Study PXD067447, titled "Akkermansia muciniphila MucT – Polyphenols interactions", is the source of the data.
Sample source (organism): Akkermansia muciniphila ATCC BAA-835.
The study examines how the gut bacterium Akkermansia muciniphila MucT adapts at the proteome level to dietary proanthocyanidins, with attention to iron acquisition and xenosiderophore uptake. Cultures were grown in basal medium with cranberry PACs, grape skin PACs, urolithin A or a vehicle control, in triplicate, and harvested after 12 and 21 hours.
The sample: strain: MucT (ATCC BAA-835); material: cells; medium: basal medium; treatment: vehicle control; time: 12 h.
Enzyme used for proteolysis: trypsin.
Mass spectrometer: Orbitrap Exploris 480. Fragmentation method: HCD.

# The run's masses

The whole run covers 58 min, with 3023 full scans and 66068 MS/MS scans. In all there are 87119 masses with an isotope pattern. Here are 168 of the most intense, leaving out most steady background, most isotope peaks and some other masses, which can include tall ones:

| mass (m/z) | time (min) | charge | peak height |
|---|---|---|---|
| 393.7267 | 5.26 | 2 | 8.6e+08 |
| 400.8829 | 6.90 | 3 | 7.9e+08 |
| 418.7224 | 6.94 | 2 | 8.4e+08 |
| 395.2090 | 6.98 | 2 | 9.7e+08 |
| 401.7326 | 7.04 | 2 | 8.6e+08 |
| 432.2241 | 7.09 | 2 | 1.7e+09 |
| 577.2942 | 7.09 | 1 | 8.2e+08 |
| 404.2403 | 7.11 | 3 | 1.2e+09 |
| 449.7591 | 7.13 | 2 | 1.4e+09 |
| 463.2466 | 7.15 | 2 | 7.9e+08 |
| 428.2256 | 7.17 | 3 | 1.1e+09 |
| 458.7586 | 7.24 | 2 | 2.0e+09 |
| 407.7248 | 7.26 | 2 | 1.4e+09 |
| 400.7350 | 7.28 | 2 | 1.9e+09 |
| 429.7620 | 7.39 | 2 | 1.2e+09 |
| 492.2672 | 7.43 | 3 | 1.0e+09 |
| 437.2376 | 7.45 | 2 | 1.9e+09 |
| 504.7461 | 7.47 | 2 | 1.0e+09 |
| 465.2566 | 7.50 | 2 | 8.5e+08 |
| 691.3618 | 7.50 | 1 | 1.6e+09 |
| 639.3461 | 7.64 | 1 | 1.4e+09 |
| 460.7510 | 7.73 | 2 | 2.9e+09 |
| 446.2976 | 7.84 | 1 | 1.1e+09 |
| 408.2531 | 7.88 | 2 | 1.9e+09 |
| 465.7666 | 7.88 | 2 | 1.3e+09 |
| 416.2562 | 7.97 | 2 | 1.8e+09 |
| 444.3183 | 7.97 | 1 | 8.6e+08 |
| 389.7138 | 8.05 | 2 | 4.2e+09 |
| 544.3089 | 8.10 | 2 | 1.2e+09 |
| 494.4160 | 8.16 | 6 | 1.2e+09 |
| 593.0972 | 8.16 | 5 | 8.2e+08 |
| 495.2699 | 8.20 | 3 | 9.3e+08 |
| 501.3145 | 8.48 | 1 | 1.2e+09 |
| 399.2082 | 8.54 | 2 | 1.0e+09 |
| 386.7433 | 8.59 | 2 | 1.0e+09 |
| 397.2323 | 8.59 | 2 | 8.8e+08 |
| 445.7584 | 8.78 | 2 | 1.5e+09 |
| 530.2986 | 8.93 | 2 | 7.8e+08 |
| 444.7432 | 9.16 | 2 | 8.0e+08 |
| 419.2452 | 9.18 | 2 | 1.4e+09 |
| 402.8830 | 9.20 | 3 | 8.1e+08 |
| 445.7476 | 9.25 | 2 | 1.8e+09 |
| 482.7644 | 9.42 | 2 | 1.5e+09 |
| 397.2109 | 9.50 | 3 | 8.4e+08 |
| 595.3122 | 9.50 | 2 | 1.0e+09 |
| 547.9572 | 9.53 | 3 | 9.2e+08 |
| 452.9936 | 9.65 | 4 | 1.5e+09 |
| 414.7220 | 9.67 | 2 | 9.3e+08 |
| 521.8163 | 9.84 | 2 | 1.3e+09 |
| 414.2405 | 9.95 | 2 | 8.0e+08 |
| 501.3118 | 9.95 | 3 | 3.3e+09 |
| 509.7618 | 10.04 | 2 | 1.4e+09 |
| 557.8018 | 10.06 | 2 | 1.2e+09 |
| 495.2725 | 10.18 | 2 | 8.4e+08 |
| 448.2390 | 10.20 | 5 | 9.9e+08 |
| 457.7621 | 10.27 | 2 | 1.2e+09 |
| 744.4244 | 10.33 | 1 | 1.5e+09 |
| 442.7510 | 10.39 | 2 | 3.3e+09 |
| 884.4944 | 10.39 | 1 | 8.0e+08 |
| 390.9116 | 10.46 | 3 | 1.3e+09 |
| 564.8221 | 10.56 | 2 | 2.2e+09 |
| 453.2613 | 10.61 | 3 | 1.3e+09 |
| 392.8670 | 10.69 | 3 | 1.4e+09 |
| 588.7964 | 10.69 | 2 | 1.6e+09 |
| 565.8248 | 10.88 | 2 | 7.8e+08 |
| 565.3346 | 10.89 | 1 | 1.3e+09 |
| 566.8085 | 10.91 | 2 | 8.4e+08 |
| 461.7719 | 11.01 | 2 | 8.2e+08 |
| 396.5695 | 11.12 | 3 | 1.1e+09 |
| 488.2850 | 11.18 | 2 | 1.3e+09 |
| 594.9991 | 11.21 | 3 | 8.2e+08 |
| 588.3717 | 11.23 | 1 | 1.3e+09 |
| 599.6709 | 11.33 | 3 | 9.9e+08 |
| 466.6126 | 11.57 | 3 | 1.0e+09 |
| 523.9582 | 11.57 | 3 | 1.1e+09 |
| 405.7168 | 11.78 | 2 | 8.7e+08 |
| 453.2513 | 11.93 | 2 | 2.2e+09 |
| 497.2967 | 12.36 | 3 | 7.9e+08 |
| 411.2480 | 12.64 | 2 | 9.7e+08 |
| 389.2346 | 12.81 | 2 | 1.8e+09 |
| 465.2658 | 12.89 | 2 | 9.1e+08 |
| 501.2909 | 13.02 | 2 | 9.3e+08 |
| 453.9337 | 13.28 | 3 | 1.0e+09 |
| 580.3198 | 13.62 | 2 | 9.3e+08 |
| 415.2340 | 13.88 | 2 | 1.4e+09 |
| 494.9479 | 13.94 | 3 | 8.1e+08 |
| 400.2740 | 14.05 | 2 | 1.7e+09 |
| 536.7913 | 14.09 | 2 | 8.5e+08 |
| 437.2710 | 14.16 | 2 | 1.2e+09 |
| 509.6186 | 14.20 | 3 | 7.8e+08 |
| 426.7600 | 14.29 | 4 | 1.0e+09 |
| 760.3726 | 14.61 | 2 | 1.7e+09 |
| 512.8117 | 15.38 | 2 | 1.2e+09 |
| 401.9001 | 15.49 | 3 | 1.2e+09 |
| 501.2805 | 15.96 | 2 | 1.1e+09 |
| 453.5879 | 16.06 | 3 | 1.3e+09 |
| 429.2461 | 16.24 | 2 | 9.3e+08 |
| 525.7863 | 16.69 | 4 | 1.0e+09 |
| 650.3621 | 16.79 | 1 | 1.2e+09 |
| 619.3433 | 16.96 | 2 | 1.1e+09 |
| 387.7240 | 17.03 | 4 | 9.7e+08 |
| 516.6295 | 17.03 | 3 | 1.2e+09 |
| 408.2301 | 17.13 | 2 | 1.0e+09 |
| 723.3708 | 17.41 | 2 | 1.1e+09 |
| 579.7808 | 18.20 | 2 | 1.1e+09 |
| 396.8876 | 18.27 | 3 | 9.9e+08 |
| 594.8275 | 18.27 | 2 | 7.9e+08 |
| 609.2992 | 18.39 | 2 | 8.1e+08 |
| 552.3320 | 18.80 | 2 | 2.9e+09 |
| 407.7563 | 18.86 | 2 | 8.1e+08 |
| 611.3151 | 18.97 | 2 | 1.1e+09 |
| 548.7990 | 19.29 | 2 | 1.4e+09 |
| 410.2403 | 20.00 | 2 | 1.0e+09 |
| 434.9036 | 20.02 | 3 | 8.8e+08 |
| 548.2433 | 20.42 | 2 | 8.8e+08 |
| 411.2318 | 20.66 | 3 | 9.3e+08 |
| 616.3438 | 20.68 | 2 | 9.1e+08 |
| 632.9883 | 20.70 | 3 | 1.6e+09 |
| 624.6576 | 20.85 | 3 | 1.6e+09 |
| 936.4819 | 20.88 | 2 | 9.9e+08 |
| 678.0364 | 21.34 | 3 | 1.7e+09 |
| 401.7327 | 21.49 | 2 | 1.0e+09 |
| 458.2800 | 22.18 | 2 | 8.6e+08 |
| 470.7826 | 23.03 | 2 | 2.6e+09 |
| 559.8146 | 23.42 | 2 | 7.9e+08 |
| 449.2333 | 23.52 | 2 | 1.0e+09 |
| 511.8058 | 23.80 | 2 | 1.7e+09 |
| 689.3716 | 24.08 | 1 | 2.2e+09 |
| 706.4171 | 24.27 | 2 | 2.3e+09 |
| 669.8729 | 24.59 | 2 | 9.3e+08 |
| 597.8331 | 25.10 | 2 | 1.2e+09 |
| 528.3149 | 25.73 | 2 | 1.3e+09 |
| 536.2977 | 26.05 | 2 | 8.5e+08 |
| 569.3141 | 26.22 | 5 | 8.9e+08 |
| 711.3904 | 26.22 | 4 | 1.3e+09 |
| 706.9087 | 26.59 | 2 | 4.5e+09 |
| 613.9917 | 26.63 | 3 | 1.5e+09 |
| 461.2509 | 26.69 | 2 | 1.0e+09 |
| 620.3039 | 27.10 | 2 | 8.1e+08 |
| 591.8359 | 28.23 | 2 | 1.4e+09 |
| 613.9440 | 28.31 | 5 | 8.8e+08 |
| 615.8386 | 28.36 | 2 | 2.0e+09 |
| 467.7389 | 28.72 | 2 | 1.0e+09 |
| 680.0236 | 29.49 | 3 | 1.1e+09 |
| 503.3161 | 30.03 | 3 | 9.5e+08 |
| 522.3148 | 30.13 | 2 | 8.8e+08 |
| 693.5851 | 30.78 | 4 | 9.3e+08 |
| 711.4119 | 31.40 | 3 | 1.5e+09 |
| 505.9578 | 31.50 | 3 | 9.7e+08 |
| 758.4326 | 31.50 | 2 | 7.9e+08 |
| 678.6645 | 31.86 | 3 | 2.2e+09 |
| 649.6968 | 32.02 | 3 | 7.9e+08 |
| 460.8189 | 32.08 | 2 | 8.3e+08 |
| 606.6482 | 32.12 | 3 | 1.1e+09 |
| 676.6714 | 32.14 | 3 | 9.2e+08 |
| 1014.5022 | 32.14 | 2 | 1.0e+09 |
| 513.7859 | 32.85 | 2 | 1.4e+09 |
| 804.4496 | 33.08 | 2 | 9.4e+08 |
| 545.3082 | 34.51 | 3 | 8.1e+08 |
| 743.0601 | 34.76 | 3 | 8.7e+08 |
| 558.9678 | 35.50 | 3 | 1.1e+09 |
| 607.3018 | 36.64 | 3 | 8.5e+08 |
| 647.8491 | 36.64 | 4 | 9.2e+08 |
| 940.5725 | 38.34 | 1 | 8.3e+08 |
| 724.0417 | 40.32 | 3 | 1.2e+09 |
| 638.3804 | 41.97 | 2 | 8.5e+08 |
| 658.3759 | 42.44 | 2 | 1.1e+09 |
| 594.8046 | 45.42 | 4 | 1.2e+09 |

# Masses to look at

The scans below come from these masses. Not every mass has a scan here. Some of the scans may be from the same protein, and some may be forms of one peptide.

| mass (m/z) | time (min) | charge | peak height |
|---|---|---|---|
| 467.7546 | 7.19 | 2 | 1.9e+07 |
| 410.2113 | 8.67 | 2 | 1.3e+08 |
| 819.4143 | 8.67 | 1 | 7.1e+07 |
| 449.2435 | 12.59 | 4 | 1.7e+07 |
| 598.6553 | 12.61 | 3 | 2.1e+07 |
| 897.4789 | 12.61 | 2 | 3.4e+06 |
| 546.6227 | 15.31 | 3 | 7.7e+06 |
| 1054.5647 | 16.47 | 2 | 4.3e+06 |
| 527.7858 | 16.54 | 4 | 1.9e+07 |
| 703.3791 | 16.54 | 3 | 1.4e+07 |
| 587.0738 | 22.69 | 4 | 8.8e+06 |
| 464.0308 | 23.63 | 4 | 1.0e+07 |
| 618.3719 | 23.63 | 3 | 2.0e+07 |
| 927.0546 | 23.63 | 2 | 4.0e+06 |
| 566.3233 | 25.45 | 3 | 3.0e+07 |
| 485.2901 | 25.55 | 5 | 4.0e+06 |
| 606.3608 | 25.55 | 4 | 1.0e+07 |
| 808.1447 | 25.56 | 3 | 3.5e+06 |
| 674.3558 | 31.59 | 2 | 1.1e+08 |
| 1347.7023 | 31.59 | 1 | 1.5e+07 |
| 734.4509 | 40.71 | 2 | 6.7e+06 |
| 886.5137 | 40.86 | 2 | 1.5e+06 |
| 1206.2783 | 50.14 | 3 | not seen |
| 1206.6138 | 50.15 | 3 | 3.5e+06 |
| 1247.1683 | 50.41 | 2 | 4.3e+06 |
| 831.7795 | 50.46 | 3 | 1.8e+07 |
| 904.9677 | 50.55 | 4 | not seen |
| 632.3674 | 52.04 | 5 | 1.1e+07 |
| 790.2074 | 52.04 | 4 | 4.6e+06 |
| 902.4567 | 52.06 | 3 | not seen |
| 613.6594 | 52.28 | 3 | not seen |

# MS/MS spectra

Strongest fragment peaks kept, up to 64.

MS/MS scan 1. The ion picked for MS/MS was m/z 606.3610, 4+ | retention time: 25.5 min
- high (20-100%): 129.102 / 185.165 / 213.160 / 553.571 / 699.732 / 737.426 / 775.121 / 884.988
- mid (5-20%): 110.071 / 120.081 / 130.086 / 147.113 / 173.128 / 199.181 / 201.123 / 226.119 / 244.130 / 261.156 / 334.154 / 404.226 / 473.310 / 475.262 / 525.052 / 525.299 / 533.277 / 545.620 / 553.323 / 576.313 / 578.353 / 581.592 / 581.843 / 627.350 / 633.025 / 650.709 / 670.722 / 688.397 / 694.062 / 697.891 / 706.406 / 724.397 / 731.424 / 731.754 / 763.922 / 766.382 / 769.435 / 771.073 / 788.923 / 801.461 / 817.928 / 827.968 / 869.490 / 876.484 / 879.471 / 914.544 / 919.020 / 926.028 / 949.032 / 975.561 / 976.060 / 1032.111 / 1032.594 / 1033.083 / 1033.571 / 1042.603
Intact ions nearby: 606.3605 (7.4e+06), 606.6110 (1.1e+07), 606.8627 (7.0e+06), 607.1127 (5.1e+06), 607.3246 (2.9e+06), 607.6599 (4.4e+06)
Likeliest peptide: VLLSLKNKDQQIQLGRDIVNK (0.99)
Annotation: y19+++ at 737.426; a2 at 185.165; y18+++ at 699.732; y1-H2O at 129.102; b2 at 213.160; y20+++ at 775.121; y19++++ iso1 at 553.571; y15++ at 884.988; y2 at 261.156; y20++++ iso1 at 581.843; y19++++ at 553.323; y16+++ at 633.025; y1 at 147.113; b17++ iso1 at 976.060; y20++++ at 581.592; y17+++ at 670.722; b17++ at 975.561; y12++ at 706.406; y1-NH3 at 130.086; y13++ at 763.922; y16++ at 949.032; y9 at 1042.603; internal LS at 201.123; b18+++ at 688.397; y14++ at 827.968; internal LS-CO at 173.128; y8 at 914.544; y18++++ at 525.052; y10++ at 578.353; y15-NH3++ at 876.484; y2-NH3 at 244.130; b17+++ at 650.709; y7 at 801.461; y12-NH3++ at 697.891; y18++++ iso1 at 525.299; b18++ at 1032.111; y4 at 473.310

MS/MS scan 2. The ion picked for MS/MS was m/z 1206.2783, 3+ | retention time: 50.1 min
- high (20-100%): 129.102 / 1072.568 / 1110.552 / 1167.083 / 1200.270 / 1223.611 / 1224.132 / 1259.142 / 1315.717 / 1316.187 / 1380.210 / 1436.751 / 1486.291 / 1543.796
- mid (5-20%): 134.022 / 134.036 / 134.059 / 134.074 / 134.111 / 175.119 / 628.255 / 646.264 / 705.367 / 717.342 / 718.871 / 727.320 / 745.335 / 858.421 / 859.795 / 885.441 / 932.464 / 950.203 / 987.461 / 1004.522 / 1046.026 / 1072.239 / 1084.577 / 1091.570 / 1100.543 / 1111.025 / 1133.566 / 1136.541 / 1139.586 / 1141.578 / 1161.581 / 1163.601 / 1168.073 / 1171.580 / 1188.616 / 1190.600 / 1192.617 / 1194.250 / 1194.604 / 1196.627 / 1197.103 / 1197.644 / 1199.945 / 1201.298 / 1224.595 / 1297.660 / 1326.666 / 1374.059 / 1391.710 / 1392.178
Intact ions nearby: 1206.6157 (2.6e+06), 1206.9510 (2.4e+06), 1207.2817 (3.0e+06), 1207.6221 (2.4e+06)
Likeliest peptide: EASDKDVLELALIENLQRENLSPLEEAAGYMR (0.90)
Annotation: prec-H2O+++ at 1200.270; y25++ at 1436.751; y22++ at 1259.142; y24++ at 1380.210; y27++ at 1543.796; y21++ at 1223.611; y19++ at 1110.552; y20++ at 1167.083; y26++ at 1486.291; b7 at 745.335; b21++ at 1197.644; b6 at 646.264; y10 at 1136.541; y30+++ at 1139.586; b6-H2O at 628.255; b10 at 1100.543; y18++ at 1046.026; b8 at 858.421; b21-H2O++ at 1188.616; y1 at 175.119; b7-H2O at 727.320; b9 at 987.461; b11 at 1171.580; y13-NH3++ at 717.342; y16++ at 932.464

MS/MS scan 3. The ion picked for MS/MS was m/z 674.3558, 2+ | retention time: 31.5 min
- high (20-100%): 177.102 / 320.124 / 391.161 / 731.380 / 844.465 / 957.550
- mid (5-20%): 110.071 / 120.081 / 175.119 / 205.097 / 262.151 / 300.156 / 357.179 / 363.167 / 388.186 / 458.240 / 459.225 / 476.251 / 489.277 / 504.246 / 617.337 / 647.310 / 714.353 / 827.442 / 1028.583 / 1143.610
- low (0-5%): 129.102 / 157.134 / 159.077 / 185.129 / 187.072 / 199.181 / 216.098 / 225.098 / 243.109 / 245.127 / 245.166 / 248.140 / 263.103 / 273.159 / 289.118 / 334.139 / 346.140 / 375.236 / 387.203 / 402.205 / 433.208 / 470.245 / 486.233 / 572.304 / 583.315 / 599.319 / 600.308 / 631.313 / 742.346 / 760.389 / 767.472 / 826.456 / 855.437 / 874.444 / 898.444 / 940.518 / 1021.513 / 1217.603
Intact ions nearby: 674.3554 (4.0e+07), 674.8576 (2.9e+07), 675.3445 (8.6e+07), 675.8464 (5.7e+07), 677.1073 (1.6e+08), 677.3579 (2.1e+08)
Likeliest peptide: GFDALINQNLSR (0.99)
Annotation: y7 at 844.465; b7 at 731.380; b3 at 320.124; y8 at 957.550; a2 at 177.102; b4 at 391.161; y10 at 1143.610; b2 at 205.097; y9 at 1028.583; b5 at 504.246; b6 at 617.337; immonium F at 120.081; y4 at 489.277; b7-NH3 at 714.353; a4 at 363.167; y2 at 262.151; internal DAL at 300.156; y1 at 175.119; y7-NH3 at 827.442; internal AL at 185.129; y3 at 375.236; internal DA at 187.072; internal FDA at 334.139; y5-NH3 at 600.308; b5-H2O at 486.233; y8-NH3 at 940.518; internal FD at 263.103; y10++ at 572.304; internal DA-CO at 159.077; internal AL-CO at 157.134; internal NQ at 243.109; b6-H2O at 599.319; y7-H2O at 826.456; y2-NH3 at 245.127
Apparently also in the isolation window: GASLFNLGAADASR (2+, m/z 675.34): b3 at 216.098; b5 at 476.251; y7 at 647.310; y9 at 874.444; y10 at 1021.513

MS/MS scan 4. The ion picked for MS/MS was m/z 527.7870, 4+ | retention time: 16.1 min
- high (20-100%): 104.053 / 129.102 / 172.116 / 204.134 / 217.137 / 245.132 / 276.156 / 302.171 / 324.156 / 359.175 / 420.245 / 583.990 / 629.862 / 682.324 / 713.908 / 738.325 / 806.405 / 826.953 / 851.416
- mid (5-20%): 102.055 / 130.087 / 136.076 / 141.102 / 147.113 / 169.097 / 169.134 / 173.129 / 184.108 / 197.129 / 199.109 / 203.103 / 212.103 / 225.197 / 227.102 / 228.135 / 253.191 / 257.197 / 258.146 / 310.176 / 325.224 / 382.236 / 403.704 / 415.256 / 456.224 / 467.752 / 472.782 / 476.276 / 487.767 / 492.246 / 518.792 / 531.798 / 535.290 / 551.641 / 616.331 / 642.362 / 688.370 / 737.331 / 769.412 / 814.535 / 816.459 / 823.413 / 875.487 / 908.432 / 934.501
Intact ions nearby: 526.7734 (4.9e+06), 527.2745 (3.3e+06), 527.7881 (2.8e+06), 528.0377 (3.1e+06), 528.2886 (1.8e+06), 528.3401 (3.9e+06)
Likeliest peptide: MLNPPEPAPVKKPSSPQYK (0.99)
Annotation: y7 at 806.405; a2 at 217.137; y16+++ at 583.990; y1-H2O at 129.102; y11++ at 629.862; y13++ at 713.908; y15++ at 826.953; immonium M at 104.053; internal PPE at 324.156; b2 at 245.132; b6 at 682.324; y11+++ at 420.245; b3 at 359.175; internal PE at 227.102; y8 at 934.501; y1 at 147.113; internal NP-CO at 184.108; y15+++ at 551.641; y4 at 535.290; y7++ at 403.704; immonium Y at 136.076; internal PA at 169.097; y8++ at 467.752; y13+++ at 476.276; y16++ at 875.487; internal PV-CO at 169.134; b4 at 456.224; internal KK at 257.197; immonium E at 102.055; internal PPEPA at 492.246; y1-NH3 at 130.087; internal LN at 228.135; internal PE-CO at 199.109; y9++ at 531.798; internal NP at 212.103; internal PVK at 325.224; internal PV at 197.129; y2 at 310.176; internal PA-CO at 141.102

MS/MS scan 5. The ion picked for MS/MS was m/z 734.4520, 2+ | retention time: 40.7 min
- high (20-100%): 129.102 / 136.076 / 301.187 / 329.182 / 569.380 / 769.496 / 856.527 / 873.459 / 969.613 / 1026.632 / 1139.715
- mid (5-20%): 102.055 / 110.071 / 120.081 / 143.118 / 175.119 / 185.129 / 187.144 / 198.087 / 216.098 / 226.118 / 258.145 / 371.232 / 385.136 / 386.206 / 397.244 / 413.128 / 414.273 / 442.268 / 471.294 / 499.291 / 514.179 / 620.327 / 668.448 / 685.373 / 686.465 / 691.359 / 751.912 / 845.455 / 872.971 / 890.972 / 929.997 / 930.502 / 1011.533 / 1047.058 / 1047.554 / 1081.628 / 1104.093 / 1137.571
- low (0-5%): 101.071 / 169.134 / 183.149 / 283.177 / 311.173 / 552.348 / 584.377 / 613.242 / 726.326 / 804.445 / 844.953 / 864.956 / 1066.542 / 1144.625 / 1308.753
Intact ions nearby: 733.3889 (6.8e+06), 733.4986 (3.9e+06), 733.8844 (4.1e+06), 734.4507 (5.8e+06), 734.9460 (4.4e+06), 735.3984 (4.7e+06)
Likeliest peptide: ASGILGLSTVPAIIR (0.99)
Annotation: y10 at 1026.632; y8 at 856.527; y11 at 1139.715; a4 at 301.187; y5 at 569.380; y7 at 769.496; b4 at 329.182; y9 at 969.613; y1 at 175.119; b3-H2O at 198.087; y6 at 668.448; a5 at 414.273; b6 at 499.291; internal SGI at 258.145; b3 at 216.098; b5 at 442.268; a6 at 471.294; internal AI at 185.129; internal SGIL at 371.232; y5-NH3 at 552.348; b4-H2O at 311.173

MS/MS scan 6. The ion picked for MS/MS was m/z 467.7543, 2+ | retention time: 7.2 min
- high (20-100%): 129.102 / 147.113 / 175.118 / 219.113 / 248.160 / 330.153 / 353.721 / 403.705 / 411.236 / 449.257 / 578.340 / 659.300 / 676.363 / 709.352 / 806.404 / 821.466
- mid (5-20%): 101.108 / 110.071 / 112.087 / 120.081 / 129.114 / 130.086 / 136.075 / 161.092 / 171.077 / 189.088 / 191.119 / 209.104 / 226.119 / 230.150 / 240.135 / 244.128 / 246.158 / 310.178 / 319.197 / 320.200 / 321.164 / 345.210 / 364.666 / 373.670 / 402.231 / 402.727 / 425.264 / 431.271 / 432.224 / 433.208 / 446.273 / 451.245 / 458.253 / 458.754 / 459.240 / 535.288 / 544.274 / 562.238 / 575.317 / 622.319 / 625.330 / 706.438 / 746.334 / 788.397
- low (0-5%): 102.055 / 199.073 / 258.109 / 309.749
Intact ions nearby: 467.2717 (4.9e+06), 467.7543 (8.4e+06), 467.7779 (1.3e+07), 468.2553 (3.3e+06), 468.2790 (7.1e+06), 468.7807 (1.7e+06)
Compared with scan 4, the neutral mass is about 1173.62 Da lighter. The peaks in common include scan 4's y1, y2, y4, y7 and y7++.
Likeliest peptide: KPSSPQYK (0.99)
Annotation: y1-H2O at 129.102; y7 at 806.404; y1 at 147.113; y6 at 709.352; y7++ at 403.705; prec-NH3++ at 459.240; y4 at 535.288; b5-H2O++ at 240.135; b7 at 788.397; y1-NH3 at 130.086; y2 at 310.178; b6 at 625.330; a1 at 101.108; immonium Y at 136.075; y5 at 622.319
Apparently also in the isolation window: IDKFQKR (2+, m/z 467.78): y1 at 175.118; y3 at 431.271; y4 at 578.340; y5 at 706.438; y6 at 821.466

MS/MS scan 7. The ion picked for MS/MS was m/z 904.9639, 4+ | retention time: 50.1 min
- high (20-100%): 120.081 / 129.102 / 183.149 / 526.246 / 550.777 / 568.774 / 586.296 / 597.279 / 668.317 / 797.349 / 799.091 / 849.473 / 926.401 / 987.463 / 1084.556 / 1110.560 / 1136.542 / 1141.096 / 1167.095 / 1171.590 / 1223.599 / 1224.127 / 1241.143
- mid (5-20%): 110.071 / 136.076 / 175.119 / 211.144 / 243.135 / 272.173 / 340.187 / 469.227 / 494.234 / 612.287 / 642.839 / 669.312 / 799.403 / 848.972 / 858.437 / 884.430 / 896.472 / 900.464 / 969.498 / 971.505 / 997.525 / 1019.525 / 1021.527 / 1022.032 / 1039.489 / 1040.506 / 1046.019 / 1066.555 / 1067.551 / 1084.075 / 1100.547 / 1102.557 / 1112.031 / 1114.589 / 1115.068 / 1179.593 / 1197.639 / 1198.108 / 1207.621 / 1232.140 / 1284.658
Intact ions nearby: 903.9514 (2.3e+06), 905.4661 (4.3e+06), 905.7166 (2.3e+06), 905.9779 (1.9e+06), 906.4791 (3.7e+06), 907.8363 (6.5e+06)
Same neutral mass as scan 2, in a different charge state and at about the same time. Recurring here: that scan's b9, b10, b11, b21++, y1, y10, y18++ and y20++.
Likeliest peptide: EASDKDVLELALIENLQRENLSPLEEAAGYMR (0.98)
Annotation: y10 at 1136.542; y10++ at 568.774; b11++ at 586.296; y8 at 926.401; y7 at 797.349; y5 at 597.279; y6 at 668.317; y4 at 526.246; b11 at 1171.590; b10++ at 550.777; b9 at 987.463; y20++ at 1167.095; b20++ at 1141.096; b22++ at 1241.143; internal PL-CO at 183.149; internal PLE at 340.187; b22-H2O++ at 1232.140; y3 at 469.227; immonium Y at 136.076; b12++ at 642.839; y18++ at 1046.019; y9 at 1039.489; b9++ at 494.234; b21++ at 1197.639; y1 at 175.119; b12 at 1284.658; internal PL at 211.144; y11++ at 612.287; b19++ at 1084.075; b10 at 1100.547; prec-H2O++++ at 900.464; b8 at 858.437; internal LE at 243.135

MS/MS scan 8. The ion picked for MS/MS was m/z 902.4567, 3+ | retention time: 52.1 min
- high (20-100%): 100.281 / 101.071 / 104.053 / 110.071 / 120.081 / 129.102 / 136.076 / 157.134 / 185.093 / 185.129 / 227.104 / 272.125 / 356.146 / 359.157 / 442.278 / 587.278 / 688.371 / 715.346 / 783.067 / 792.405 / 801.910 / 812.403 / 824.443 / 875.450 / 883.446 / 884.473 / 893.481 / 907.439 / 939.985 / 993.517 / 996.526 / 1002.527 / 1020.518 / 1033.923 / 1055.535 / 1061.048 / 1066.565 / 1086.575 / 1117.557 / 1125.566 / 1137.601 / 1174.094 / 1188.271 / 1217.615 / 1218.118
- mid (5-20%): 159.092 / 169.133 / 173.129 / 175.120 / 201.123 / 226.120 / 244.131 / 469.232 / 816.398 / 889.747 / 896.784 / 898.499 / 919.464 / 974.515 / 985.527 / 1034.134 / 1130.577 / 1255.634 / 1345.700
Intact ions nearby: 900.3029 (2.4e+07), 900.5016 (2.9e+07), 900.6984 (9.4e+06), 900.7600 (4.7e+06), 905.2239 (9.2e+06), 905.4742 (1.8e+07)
Likeliest peptide: DGVSPEELLYWAAHAELSASHPLGR (0.90)
Annotation: y21++ at 1174.094; immonium Y at 136.076; y22++ iso1 at 1218.118; y16++ at 883.446; y17++ at 939.985; immonium H at 110.071; b3 at 272.125; y15++ at 801.910; b4 at 359.157; y22++ at 1217.615; y10 at 1066.565; y18++ at 996.526; y11 at 1137.601; y4 at 442.278; y19++ at 1061.048; y8 at 824.443; internal PEE at 356.146; y20++ at 1125.566; a3 at 244.131; y1 at 175.120; immonium W at 159.092; internal PEEL at 469.232; y13 at 1345.700; prec-NH3+++ at 896.784

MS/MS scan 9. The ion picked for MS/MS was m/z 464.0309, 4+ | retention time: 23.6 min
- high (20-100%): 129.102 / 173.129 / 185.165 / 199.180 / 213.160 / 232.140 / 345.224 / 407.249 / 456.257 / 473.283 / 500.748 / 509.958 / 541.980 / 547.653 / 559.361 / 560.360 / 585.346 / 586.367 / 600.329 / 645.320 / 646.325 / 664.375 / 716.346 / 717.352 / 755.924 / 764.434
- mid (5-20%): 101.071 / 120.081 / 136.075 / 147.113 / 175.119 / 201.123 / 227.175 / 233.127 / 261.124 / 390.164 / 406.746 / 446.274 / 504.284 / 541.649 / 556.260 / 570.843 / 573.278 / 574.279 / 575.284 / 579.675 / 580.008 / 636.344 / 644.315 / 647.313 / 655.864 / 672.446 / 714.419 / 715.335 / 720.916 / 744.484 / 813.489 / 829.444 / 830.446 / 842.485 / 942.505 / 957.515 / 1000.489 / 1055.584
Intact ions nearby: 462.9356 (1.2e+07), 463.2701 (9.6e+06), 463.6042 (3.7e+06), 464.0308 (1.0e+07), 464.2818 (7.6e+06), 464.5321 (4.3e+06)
Relative to scan 1, the neutral mass is about 569.32 Da lighter. The peaks in common include scan 1's b2. Shifted by that mass, divided by the ion's charge: scan 1's y7 to 232.140 (y2 here), y8 to 345.224 (y3 here), y9 to 473.283 (y4 here), y15++ to 600.329 (y10++ here), y16++ to 664.375 (y11++ here).
Likeliest peptide: VLLSLKNKDQQIQLGR (0.99)
Annotation: y4 at 473.283; a2 at 185.165; y13++ at 764.434; y14+++ at 547.653; y3 at 345.224; y11++ at 664.375; internal LL-CO at 199.180; y15+++ at 585.346; b2 at 213.160; y5 at 586.367; y13+++ at 509.958; y10++ at 600.329; y4-NH3 at 456.257; y2 at 232.140; y13-NH3++ at 755.924; internal LS-CO at 173.129; y12++ at 720.916; internal LL at 227.175; internal LS at 201.123; y11-NH3++ at 655.864; immonium Q at 101.071; y1 at 175.119; y8 at 957.515; y6 at 714.419; y7 at 842.485

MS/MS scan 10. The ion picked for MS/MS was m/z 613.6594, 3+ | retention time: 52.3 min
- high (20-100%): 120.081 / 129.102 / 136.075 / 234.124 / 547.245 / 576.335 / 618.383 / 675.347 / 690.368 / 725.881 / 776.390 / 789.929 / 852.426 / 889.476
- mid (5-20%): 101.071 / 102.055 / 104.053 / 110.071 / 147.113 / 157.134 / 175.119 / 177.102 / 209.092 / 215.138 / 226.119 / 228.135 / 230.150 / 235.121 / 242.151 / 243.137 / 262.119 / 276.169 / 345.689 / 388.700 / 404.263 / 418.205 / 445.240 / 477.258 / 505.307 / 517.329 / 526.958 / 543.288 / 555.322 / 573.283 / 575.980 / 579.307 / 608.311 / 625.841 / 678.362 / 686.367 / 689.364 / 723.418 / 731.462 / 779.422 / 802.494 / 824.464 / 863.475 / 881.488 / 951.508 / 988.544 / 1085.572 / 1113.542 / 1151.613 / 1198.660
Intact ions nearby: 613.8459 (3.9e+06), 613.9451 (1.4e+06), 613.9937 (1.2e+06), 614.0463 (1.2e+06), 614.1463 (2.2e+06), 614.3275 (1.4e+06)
Likeliest peptide: no peptide assigned
Part of the spectrum fits: NFKAEVYVLTKEEGGR (3+, m/z 613.99): y1 at 175.119; b2 at 262.119; y4 at 418.205; y5 at 547.245; b6 at 689.364; y7 at 776.390; b7 at 852.426; y8 at 889.476; y9 at 988.544; y10 at 1151.613

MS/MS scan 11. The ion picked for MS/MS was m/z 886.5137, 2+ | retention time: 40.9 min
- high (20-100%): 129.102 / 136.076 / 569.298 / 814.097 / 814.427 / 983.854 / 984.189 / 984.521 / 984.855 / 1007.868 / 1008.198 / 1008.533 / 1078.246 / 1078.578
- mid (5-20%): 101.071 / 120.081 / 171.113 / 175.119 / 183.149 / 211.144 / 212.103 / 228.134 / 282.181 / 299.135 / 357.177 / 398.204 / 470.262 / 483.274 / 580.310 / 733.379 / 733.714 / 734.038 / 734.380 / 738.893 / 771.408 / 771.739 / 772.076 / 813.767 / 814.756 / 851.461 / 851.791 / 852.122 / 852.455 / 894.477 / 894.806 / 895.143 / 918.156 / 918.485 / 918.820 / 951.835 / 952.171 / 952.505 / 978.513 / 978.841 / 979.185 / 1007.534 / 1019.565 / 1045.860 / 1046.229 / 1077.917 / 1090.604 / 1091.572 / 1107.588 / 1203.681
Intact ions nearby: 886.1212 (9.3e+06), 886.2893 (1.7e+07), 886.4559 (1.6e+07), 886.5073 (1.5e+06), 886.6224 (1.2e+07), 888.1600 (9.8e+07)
Likeliest peptide: NLEIVLAGGKPLSFWK (0.90)
Annotation: y1-H2O at 129.102; b2 at 228.134; b3 at 357.177; y10 at 1090.604; y9 at 1019.565; y11 at 1203.681; b4 at 470.262; immonium F at 120.081

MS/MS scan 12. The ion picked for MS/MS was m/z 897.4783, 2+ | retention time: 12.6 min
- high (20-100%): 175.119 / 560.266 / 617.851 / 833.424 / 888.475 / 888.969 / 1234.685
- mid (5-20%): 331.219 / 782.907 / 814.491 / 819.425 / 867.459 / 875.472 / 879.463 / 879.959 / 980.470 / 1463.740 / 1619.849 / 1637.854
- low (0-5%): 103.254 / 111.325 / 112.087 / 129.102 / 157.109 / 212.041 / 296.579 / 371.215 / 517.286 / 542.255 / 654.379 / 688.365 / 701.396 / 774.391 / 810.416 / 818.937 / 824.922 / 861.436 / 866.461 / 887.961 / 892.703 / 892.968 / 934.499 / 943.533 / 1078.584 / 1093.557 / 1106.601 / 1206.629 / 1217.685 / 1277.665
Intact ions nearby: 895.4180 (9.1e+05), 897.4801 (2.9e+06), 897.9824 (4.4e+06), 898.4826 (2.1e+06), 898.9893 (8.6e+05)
Likeliest peptide: KTQSDKYELIAGERR (0.99)
Annotation: prec-NH3++ at 888.969; prec-H2O++ at 888.475; b5 at 560.266; y10++ at 617.851; y1 at 175.119; y14++ at 833.424; y10 at 1234.685; y2 at 331.219; b14 at 1619.849; y7 at 814.491; b13 at 1463.740; b8 at 980.470; y13++ at 782.907; b6 at 688.365; y9 at 1106.601; b10 at 1206.629; y14-NH3++ at 824.922; y6 at 701.396; b14++ at 810.416; y13-NH3++ at 774.391; b9 at 1093.557; b5-H2O at 542.255; y8 at 943.533; b11 at 1277.665; y10-NH3 at 1217.685; y4 at 517.286; immonium R-NH3 at 112.087; y1-H2O at 157.109

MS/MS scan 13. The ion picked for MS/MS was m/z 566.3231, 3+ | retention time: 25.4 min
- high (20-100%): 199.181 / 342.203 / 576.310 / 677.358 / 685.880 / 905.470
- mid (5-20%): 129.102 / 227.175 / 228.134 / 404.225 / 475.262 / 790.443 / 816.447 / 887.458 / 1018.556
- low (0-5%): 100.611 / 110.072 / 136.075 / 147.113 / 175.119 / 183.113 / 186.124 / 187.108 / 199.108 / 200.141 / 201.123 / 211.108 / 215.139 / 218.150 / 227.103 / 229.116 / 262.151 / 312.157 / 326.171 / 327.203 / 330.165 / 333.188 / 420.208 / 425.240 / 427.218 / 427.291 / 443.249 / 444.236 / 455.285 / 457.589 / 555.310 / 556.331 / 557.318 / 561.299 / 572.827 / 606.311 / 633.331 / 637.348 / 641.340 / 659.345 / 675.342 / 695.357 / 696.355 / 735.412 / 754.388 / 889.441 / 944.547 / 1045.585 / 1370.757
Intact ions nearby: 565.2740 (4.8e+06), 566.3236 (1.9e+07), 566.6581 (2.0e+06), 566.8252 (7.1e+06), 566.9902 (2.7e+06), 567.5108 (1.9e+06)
Likeliest peptide: INVPEVTKPLSVSDAK (0.99)
Annotation: y13-NH3++ at 677.358; y13++ at 685.880; b2 at 228.134; y8 at 816.447; y1-H2O at 129.102; internal VPE at 326.171; y2 at 218.150; y2-NH3 at 201.123; internal VPEV at 425.240; y10 at 1045.585; y12++ at 637.348; y14++ at 735.412; internal EVT at 330.165; internal PEVT at 427.218; y11++ at 572.827; y9 at 944.547; y1 at 147.113; y13+++ at 457.589; a2 at 200.141; internal EVT-H2O at 312.157; b2-NH3 at 211.108; b3 at 327.203; y13 at 1370.757; internal PEVTK at 555.310; y6 at 606.311; y4 at 420.208

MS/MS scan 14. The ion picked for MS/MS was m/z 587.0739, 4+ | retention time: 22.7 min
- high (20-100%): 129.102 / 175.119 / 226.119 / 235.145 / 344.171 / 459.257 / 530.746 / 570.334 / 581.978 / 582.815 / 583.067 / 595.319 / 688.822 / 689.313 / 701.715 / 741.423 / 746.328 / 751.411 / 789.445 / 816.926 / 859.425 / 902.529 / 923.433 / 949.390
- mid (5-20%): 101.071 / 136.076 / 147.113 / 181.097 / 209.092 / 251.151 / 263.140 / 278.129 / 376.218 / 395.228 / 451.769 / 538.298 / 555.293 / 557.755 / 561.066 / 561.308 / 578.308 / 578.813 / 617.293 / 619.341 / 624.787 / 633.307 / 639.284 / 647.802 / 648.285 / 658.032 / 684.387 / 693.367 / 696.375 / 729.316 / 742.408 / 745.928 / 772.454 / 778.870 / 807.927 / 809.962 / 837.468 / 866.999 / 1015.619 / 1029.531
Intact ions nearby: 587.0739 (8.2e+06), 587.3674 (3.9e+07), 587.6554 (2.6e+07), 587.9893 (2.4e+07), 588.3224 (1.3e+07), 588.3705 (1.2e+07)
Likeliest peptide: NKDQQIQLGRDIVNKGYTVR (0.90)
Annotation: y5 at 595.319; y1 at 175.119; b2-NH3 at 226.119; y10++ at 582.815; y18+++ at 701.715; immonium Y at 136.076; y4 at 538.298; y14++ at 809.962; immonium Q at 101.071; b12-H2O++ at 696.375; y13++ at 745.928; y7 at 837.468
Apparently also in the isolation window: KMEEVEIIGIKDTQK (3+, m/z 587.65): y1 at 147.113; y3 at 376.218; b5 at 617.293; y5 at 619.341; y7 at 789.445; b7 at 859.425; y8 at 902.529; y9 at 1015.619; b9 at 1029.531

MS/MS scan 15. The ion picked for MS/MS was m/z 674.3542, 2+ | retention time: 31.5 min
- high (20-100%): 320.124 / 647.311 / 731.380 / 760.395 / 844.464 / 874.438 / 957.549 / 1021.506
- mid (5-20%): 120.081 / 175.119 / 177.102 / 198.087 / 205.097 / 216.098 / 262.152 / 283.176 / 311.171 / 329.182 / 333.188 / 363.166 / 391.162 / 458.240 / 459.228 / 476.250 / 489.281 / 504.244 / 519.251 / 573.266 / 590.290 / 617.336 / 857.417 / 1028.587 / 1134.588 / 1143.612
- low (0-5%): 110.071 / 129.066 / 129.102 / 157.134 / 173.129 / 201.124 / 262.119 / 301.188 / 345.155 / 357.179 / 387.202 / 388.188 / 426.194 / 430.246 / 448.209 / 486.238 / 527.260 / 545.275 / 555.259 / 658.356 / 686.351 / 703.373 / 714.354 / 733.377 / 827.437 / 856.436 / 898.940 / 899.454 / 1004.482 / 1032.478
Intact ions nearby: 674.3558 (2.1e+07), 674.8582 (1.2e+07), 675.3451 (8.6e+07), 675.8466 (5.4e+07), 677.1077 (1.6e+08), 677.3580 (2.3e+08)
Same precursor as scan 3 and at about the same time. Recurring here: that scan's b7, y1, y2, y4, y7, y8, y9 and y10.
Likeliest peptide: GFDALINQNLSR (0.99)
Annotation: y7 at 844.464; b7 at 731.380; b3 at 320.124; y8 at 957.549; a2 at 177.102; b4 at 391.162; immonium F at 120.081; b2 at 205.097; y10 at 1143.612; b6 at 617.336; y9 at 1028.587; b5 at 504.244; a4 at 363.166; y4 at 489.281; y1 at 175.119; y2 at 262.152; b7-NH3 at 714.354; b5-H2O at 486.238; y7-NH3 at 827.437
Apparently also in the isolation window: GASLFNLGAADASR (2+, m/z 675.34): b2 at 129.066; b3 at 216.098; b4 at 329.182; y3 at 333.188; b5 at 476.250; y5 at 519.251; b6 at 590.290; y7 at 647.311; b8 at 760.395; y9 at 874.438; y10 at 1021.506; y11 at 1134.588

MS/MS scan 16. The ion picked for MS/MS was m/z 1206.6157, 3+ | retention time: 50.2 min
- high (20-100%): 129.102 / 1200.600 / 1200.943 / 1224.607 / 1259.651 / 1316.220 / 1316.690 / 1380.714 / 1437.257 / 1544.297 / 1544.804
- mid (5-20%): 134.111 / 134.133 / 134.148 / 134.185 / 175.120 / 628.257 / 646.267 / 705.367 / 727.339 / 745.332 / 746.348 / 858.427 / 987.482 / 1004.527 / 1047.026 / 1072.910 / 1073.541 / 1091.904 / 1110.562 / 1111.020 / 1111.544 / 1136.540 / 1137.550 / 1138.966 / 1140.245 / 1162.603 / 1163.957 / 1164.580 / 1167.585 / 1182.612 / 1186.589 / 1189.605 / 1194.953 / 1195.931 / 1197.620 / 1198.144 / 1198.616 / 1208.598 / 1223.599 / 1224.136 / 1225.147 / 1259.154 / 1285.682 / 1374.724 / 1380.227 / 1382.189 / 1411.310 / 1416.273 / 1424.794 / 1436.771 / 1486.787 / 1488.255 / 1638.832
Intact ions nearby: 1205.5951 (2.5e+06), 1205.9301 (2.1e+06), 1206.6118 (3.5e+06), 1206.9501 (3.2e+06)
Likeliest peptide: EASDKDVLELALIENLQREN(+0.98)LSPLEEAAGYMR (0.35); else EASDKDVLELALIENLQ(+0.98)RENLSPLEEAAGYMR (0.25); else EASDKDVLELALIEN(+0.98)LQRENLSPLEEAAGYMR (0.25)
The peaks do not settle the modification site.
Annotation for the leading candidate: prec-NH3+++ at 1200.943; y27++ iso1 at 1544.804; y25++ at 1437.257; y24++ at 1380.714; y22++ at 1259.651; prec-H2O+++ at 1200.600; y27++ at 1544.297; b7 at 745.332; y19++ at 1111.020; y26++ at 1486.787; y20++ at 1167.585; b6 at 646.267; b8 at 858.427; b6-H2O at 628.257; b21-NH3++ at 1189.605; y21++ at 1224.136; y1 at 175.120; y10 iso1 at 1137.550; y11 at 1223.599; y10 at 1136.540; b9 at 987.482; b7-H2O at 727.339; b21++ at 1198.144

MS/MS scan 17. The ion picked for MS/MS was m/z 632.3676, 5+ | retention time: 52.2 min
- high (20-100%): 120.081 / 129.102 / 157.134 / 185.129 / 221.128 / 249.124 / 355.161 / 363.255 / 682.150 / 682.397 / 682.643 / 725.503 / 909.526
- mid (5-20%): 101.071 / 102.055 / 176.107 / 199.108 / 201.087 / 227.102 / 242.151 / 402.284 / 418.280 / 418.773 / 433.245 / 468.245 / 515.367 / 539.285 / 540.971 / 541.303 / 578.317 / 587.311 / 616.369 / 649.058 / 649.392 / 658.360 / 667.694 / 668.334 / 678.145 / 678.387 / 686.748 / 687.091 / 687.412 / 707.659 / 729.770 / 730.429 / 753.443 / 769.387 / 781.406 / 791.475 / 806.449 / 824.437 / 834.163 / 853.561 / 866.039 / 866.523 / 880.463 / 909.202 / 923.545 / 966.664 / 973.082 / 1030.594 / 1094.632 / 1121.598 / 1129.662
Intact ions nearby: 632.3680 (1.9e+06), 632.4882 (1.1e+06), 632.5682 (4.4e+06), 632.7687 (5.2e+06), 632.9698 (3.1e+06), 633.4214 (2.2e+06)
Likeliest peptide: AIFTPEQLAELVDSIKEHGIIQPLIVRK (0.90)
Annotation: a2 at 157.134; y6 at 725.503; b2 at 185.129; immonium F at 120.081; internal FT-CO at 221.128; y1-H2O at 129.102; y6++ at 363.255; internal PEQ at 355.161; internal FT at 249.124; y4 at 515.367; y7 at 853.561; y24+++ at 909.202; y20+++ at 753.443; y16++ at 923.545; y17++ at 973.082; internal PE at 227.102; immonium Q at 101.071; y17+++ iso1 at 649.392; y7-NH3++ at 418.773; b7-H2O at 769.387; internal PEQLA at 539.285; internal TP at 199.108; immonium E at 102.055; internal PEQL at 468.245; y15++ at 866.039; y17+++ at 649.058; internal AE at 201.087; y20++ at 1129.662; b4 at 433.245; y3 at 402.284; y18+++ at 686.748; internal QL at 242.151; y19+++ at 729.770

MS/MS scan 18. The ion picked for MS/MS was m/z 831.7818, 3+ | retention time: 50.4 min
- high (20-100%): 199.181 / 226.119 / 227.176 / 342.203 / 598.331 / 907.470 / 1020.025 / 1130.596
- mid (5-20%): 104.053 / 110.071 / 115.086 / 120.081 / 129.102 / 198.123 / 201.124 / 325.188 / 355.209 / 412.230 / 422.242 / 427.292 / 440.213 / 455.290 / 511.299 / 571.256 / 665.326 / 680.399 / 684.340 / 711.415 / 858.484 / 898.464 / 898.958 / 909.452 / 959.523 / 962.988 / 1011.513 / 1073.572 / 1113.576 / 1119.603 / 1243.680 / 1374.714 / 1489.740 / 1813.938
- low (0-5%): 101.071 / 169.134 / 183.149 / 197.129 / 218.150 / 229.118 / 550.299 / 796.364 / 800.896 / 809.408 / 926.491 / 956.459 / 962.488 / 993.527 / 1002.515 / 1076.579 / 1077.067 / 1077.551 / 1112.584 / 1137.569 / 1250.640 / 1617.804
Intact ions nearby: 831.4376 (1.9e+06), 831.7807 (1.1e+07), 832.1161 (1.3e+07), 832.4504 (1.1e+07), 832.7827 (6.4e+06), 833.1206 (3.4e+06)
Likeliest peptide: LLDLPQPVQDMLGNTFISVGHAK (0.99)
Annotation: b3 at 342.203; y19++ at 1020.025; y17++ at 907.470; a2 at 199.181; y11 at 1130.596; internal PQ at 226.119; y6 at 598.331; b2 at 227.176; y7 at 711.415; y8 at 858.484; y4 at 412.230; a4 at 427.292; internal PVQD at 440.213; y9 at 959.523; y12 at 1243.680; y17-NH3++ at 898.958; internal QPV at 325.188; b4 at 455.290; y19-NH3++ at 1011.513; internal PQPVQD at 665.326; b6 at 680.399; y10 at 1073.572; y1-H2O at 129.102; immonium F at 120.081; b10 at 1119.603; internal PVQDML at 684.340; y5 at 511.299; internal PQPV at 422.242; y18-NH3++ at 962.988; internal PVQDM at 571.256; y14 at 1489.740; immonium M at 104.053; y2-NH3 at 201.124; y17-H2O++ at 898.464; y11-NH3 at 1113.576; y17 at 1813.938; y13 at 1374.714; internal PQ-CO at 198.123; y3 at 355.209; immonium H at 110.071; internal PV-CO at 169.134; internal LD at 229.118; internal PQPVQ at 550.299; y18-H2O++ at 962.488; b11 at 1250.640; y15 at 1617.804; immonium Q at 101.071; y11-H2O at 1112.584; y15++ at 809.408; y2 at 218.150; y15-NH3++ at 800.896; internal PV at 197.129

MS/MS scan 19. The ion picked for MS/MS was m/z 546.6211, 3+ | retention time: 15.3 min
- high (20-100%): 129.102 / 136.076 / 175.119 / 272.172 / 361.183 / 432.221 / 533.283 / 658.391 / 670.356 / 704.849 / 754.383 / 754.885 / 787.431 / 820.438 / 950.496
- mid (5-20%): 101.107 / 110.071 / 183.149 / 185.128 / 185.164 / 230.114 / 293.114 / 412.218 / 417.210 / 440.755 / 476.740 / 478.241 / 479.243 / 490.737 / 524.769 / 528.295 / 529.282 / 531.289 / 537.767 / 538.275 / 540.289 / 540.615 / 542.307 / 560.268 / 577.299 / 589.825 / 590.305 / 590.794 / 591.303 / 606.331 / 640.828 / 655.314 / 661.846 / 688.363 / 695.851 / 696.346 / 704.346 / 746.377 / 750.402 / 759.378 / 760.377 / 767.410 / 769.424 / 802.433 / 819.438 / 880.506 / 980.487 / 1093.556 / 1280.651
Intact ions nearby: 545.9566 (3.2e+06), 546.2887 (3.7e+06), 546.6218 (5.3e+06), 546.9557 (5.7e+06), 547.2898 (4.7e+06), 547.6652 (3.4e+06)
Relative to scan 12, the neutral mass is about 156.10 Da lighter. The peaks in common include scan 12's b5, b6, b9 and y1. Shifted by that mass: that scan's y4 to 361.183 (y3 here), y7 to 658.391 (y6 here), y8 to 787.431 (y7 here), y9 to 950.496 (y8 here).
Likeliest peptide: KTQSDKYELIAGER (0.99)
Annotation: y4 at 432.221; y6 at 658.391; y7 at 787.431; immonium Y at 136.076; y1 at 175.119; y3 at 361.183; b6-H2O at 670.356; y8 at 950.496; b5 at 560.268; prec-H2O+++ at 540.615; b6 at 688.363; y12-NH3++ at 696.346; b8++ at 490.737; y9-NH3++ at 531.289; y12-H2O++ at 695.851; y13-H2O++ at 746.377; internal TQ at 230.114; y11++ at 640.828; b9-H2O++ at 538.275; y11 at 1280.651; internal YE at 293.114; b7-H2O++ at 417.210; internal IA at 185.128; y7-H2O at 769.424; a1 at 101.107; b9 at 1093.556

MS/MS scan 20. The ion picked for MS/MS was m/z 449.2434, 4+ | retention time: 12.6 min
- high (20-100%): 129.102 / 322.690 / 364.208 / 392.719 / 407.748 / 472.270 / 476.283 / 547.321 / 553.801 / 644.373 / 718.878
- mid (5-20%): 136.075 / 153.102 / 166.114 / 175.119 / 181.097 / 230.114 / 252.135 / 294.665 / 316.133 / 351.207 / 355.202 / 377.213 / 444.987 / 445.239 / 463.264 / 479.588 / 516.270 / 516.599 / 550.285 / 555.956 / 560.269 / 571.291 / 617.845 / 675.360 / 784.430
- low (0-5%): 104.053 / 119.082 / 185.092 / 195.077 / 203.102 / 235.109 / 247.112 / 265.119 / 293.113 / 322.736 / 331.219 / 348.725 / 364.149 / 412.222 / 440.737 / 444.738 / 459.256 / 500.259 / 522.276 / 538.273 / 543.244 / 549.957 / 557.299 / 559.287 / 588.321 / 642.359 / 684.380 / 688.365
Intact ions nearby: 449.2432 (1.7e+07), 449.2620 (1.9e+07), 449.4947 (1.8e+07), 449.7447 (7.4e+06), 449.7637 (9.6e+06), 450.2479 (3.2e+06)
The same neutral mass as scan 12, in a different charge state and at about the same time. Shared peaks include that scan's b5, b6, y1, y2 and y10++.
Likeliest peptide: KTQSDKYELIAGERR (0.99)
Annotation: y9++ at 553.801; y8++ at 472.270; y12++ at 718.878; y7++ at 407.748; prec-NH3++++ at 444.987; immonium Y at 136.075; y14+++ at 555.956; b4 at 445.239; y6++ at 351.207; y1 at 175.119; y10++ at 617.845; y2++ at 166.114; y5-NH3 at 571.291; y12+++ at 479.588; b5 at 560.269; y5++ at 294.665; y11++ at 675.360; y8-H2O++ at 463.264; b6 at 688.365; y5 at 588.321; b9-H2O++ at 538.273; b5-NH3 at 543.244; y6-NH3 at 684.380; y2 at 331.219; y4-NH3 at 500.259; y13+++ at 522.276; prec-H2O++++ at 444.738

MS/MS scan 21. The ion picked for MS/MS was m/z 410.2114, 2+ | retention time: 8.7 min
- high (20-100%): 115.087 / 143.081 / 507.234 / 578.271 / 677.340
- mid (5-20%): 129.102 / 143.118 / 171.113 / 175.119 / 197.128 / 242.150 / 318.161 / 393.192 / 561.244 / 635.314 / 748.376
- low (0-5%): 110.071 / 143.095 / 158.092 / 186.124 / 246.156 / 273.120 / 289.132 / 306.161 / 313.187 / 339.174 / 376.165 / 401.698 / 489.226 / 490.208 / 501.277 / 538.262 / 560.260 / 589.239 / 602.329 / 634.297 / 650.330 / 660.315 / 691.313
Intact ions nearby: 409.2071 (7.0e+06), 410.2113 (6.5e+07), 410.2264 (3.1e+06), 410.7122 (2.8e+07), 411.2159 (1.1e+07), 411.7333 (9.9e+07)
Likeliest peptide: AAVANSMR (0.99)
Annotation: y5 at 578.271; y6 at 677.340; y4 at 507.234; a2 at 115.087; b2 at 143.081; internal AV-CO at 143.118; b3 at 242.150; internal AV at 171.113; y1 at 175.119; y3 at 393.192; y7 at 748.376; y5-NH3 at 561.244; y4-NH3 at 490.208; y6++ at 339.174; y3-NH3 at 376.165; y6-NH3 at 660.315; y2 at 306.161; y2-NH3 at 289.132; y1-NH3 at 158.092; y5-H2O at 560.260; prec-NH3++ at 401.698; b4 at 313.187; y4-H2O at 489.226; internal ANS at 273.120

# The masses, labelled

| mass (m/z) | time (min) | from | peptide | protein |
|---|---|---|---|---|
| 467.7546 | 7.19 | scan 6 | KPSSPQYK | ParB-like partition protein (B2ULT3) |
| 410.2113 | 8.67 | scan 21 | AAVANSMR | ParB-like partition protein (B2ULT3) |
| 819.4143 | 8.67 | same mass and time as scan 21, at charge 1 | AAVANSMR | ParB-like partition protein (B2ULT3) |
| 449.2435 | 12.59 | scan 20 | KTQSDKYELIAGERR | ParB-like partition protein (B2ULT3) |
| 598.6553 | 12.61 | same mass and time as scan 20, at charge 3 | KTQSDKYELIAGERR | ParB-like partition protein (B2ULT3) |
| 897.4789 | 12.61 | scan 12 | KTQSDKYELIAGERR | ParB-like partition protein (B2ULT3) |
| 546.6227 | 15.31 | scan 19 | KTQSDKYELIAGER | ParB-like partition protein (B2ULT3) |
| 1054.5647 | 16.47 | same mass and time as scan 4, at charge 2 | MLNPPEPAPVKKPSSPQYK | ParB-like partition protein (B2ULT3) |
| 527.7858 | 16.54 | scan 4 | MLNPPEPAPVKKPSSPQYK | ParB-like partition protein (B2ULT3) |
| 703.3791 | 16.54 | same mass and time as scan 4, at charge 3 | MLNPPEPAPVKKPSSPQYK | ParB-like partition protein (B2ULT3) |
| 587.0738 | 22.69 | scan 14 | NKDQQIQLGRDIVNKGYTVR | ParB-like partition protein (B2ULT3) |
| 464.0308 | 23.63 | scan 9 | VLLSLKNKDQQIQLGR | ParB-like partition protein (B2ULT3) |
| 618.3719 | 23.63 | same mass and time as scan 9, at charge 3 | VLLSLKNKDQQIQLGR | ParB-like partition protein (B2ULT3) |
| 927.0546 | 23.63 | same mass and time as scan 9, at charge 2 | VLLSLKNKDQQIQLGR | ParB-like partition protein (B2ULT3) |
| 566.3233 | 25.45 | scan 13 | INVPEVTKPLSVSDAK | Regulatory protein, FmdB family (B2UP24) |
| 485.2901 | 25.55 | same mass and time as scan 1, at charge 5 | VLLSLKNKDQQIQLGRDIVNK | ParB-like partition protein (B2ULT3) |
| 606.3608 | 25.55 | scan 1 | VLLSLKNKDQQIQLGRDIVNK | ParB-like partition protein (B2ULT3) |
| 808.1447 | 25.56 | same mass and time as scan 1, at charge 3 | VLLSLKNKDQQIQLGRDIVNK | ParB-like partition protein (B2ULT3) |
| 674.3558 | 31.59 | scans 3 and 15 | GFDALINQNLSR | ParB-like partition protein (B2ULT3) |
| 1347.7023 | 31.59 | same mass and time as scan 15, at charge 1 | GFDALINQNLSR | ParB-like partition protein (B2ULT3) |
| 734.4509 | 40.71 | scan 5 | ASGILGLSTVPAIIR | ParB-like partition protein (B2ULT3) |
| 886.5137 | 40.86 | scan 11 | NLEIVLAGGKPLSFWK | miaA |
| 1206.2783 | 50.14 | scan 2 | EASDKDVLELALIENLQRENLSPLEEAAGYMR | ParB-like partition protein (B2ULT3) |
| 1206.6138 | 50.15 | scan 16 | EASDKDVLELALIENLQREN(+0.98)LSPLEEAAGYMR (site uncertain) | ParB-like partition protein (B2ULT3) |
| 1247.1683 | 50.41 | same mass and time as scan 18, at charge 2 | LLDLPQPVQDMLGNTFISVGHAK | ParB-like partition protein (B2ULT3) |
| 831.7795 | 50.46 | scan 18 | LLDLPQPVQDMLGNTFISVGHAK | ParB-like partition protein (B2ULT3) |
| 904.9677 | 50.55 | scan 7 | EASDKDVLELALIENLQRENLSPLEEAAGYMR | ParB-like partition protein (B2ULT3) |
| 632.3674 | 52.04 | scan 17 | AIFTPEQLAELVDSIKEHGIIQPLIVRK | ParB-like partition protein (B2ULT3) |
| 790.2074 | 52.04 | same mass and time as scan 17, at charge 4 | AIFTPEQLAELVDSIKEHGIIQPLIVRK | ParB-like partition protein (B2ULT3) |
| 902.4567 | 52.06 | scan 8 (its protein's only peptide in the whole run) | DGVSPEELLYWAAHAELSASHPLGR | P-type Zn(2+) transporter (B2UR36) (rests on one peptide) |
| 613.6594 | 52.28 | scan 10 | unlabelled | - |

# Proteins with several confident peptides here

- Scans 1, 2, 3, 4, 5, 6, 7, 9, 12, 14, 15, 16, 17, 18, 19, 20 and 21: 13 peptides of ParB-like partition protein (Amuc_0133, B2ULT3). These scans cover residues 9-20, 49-90, 93-139, 160-216 and 225-243 of its 294 residues.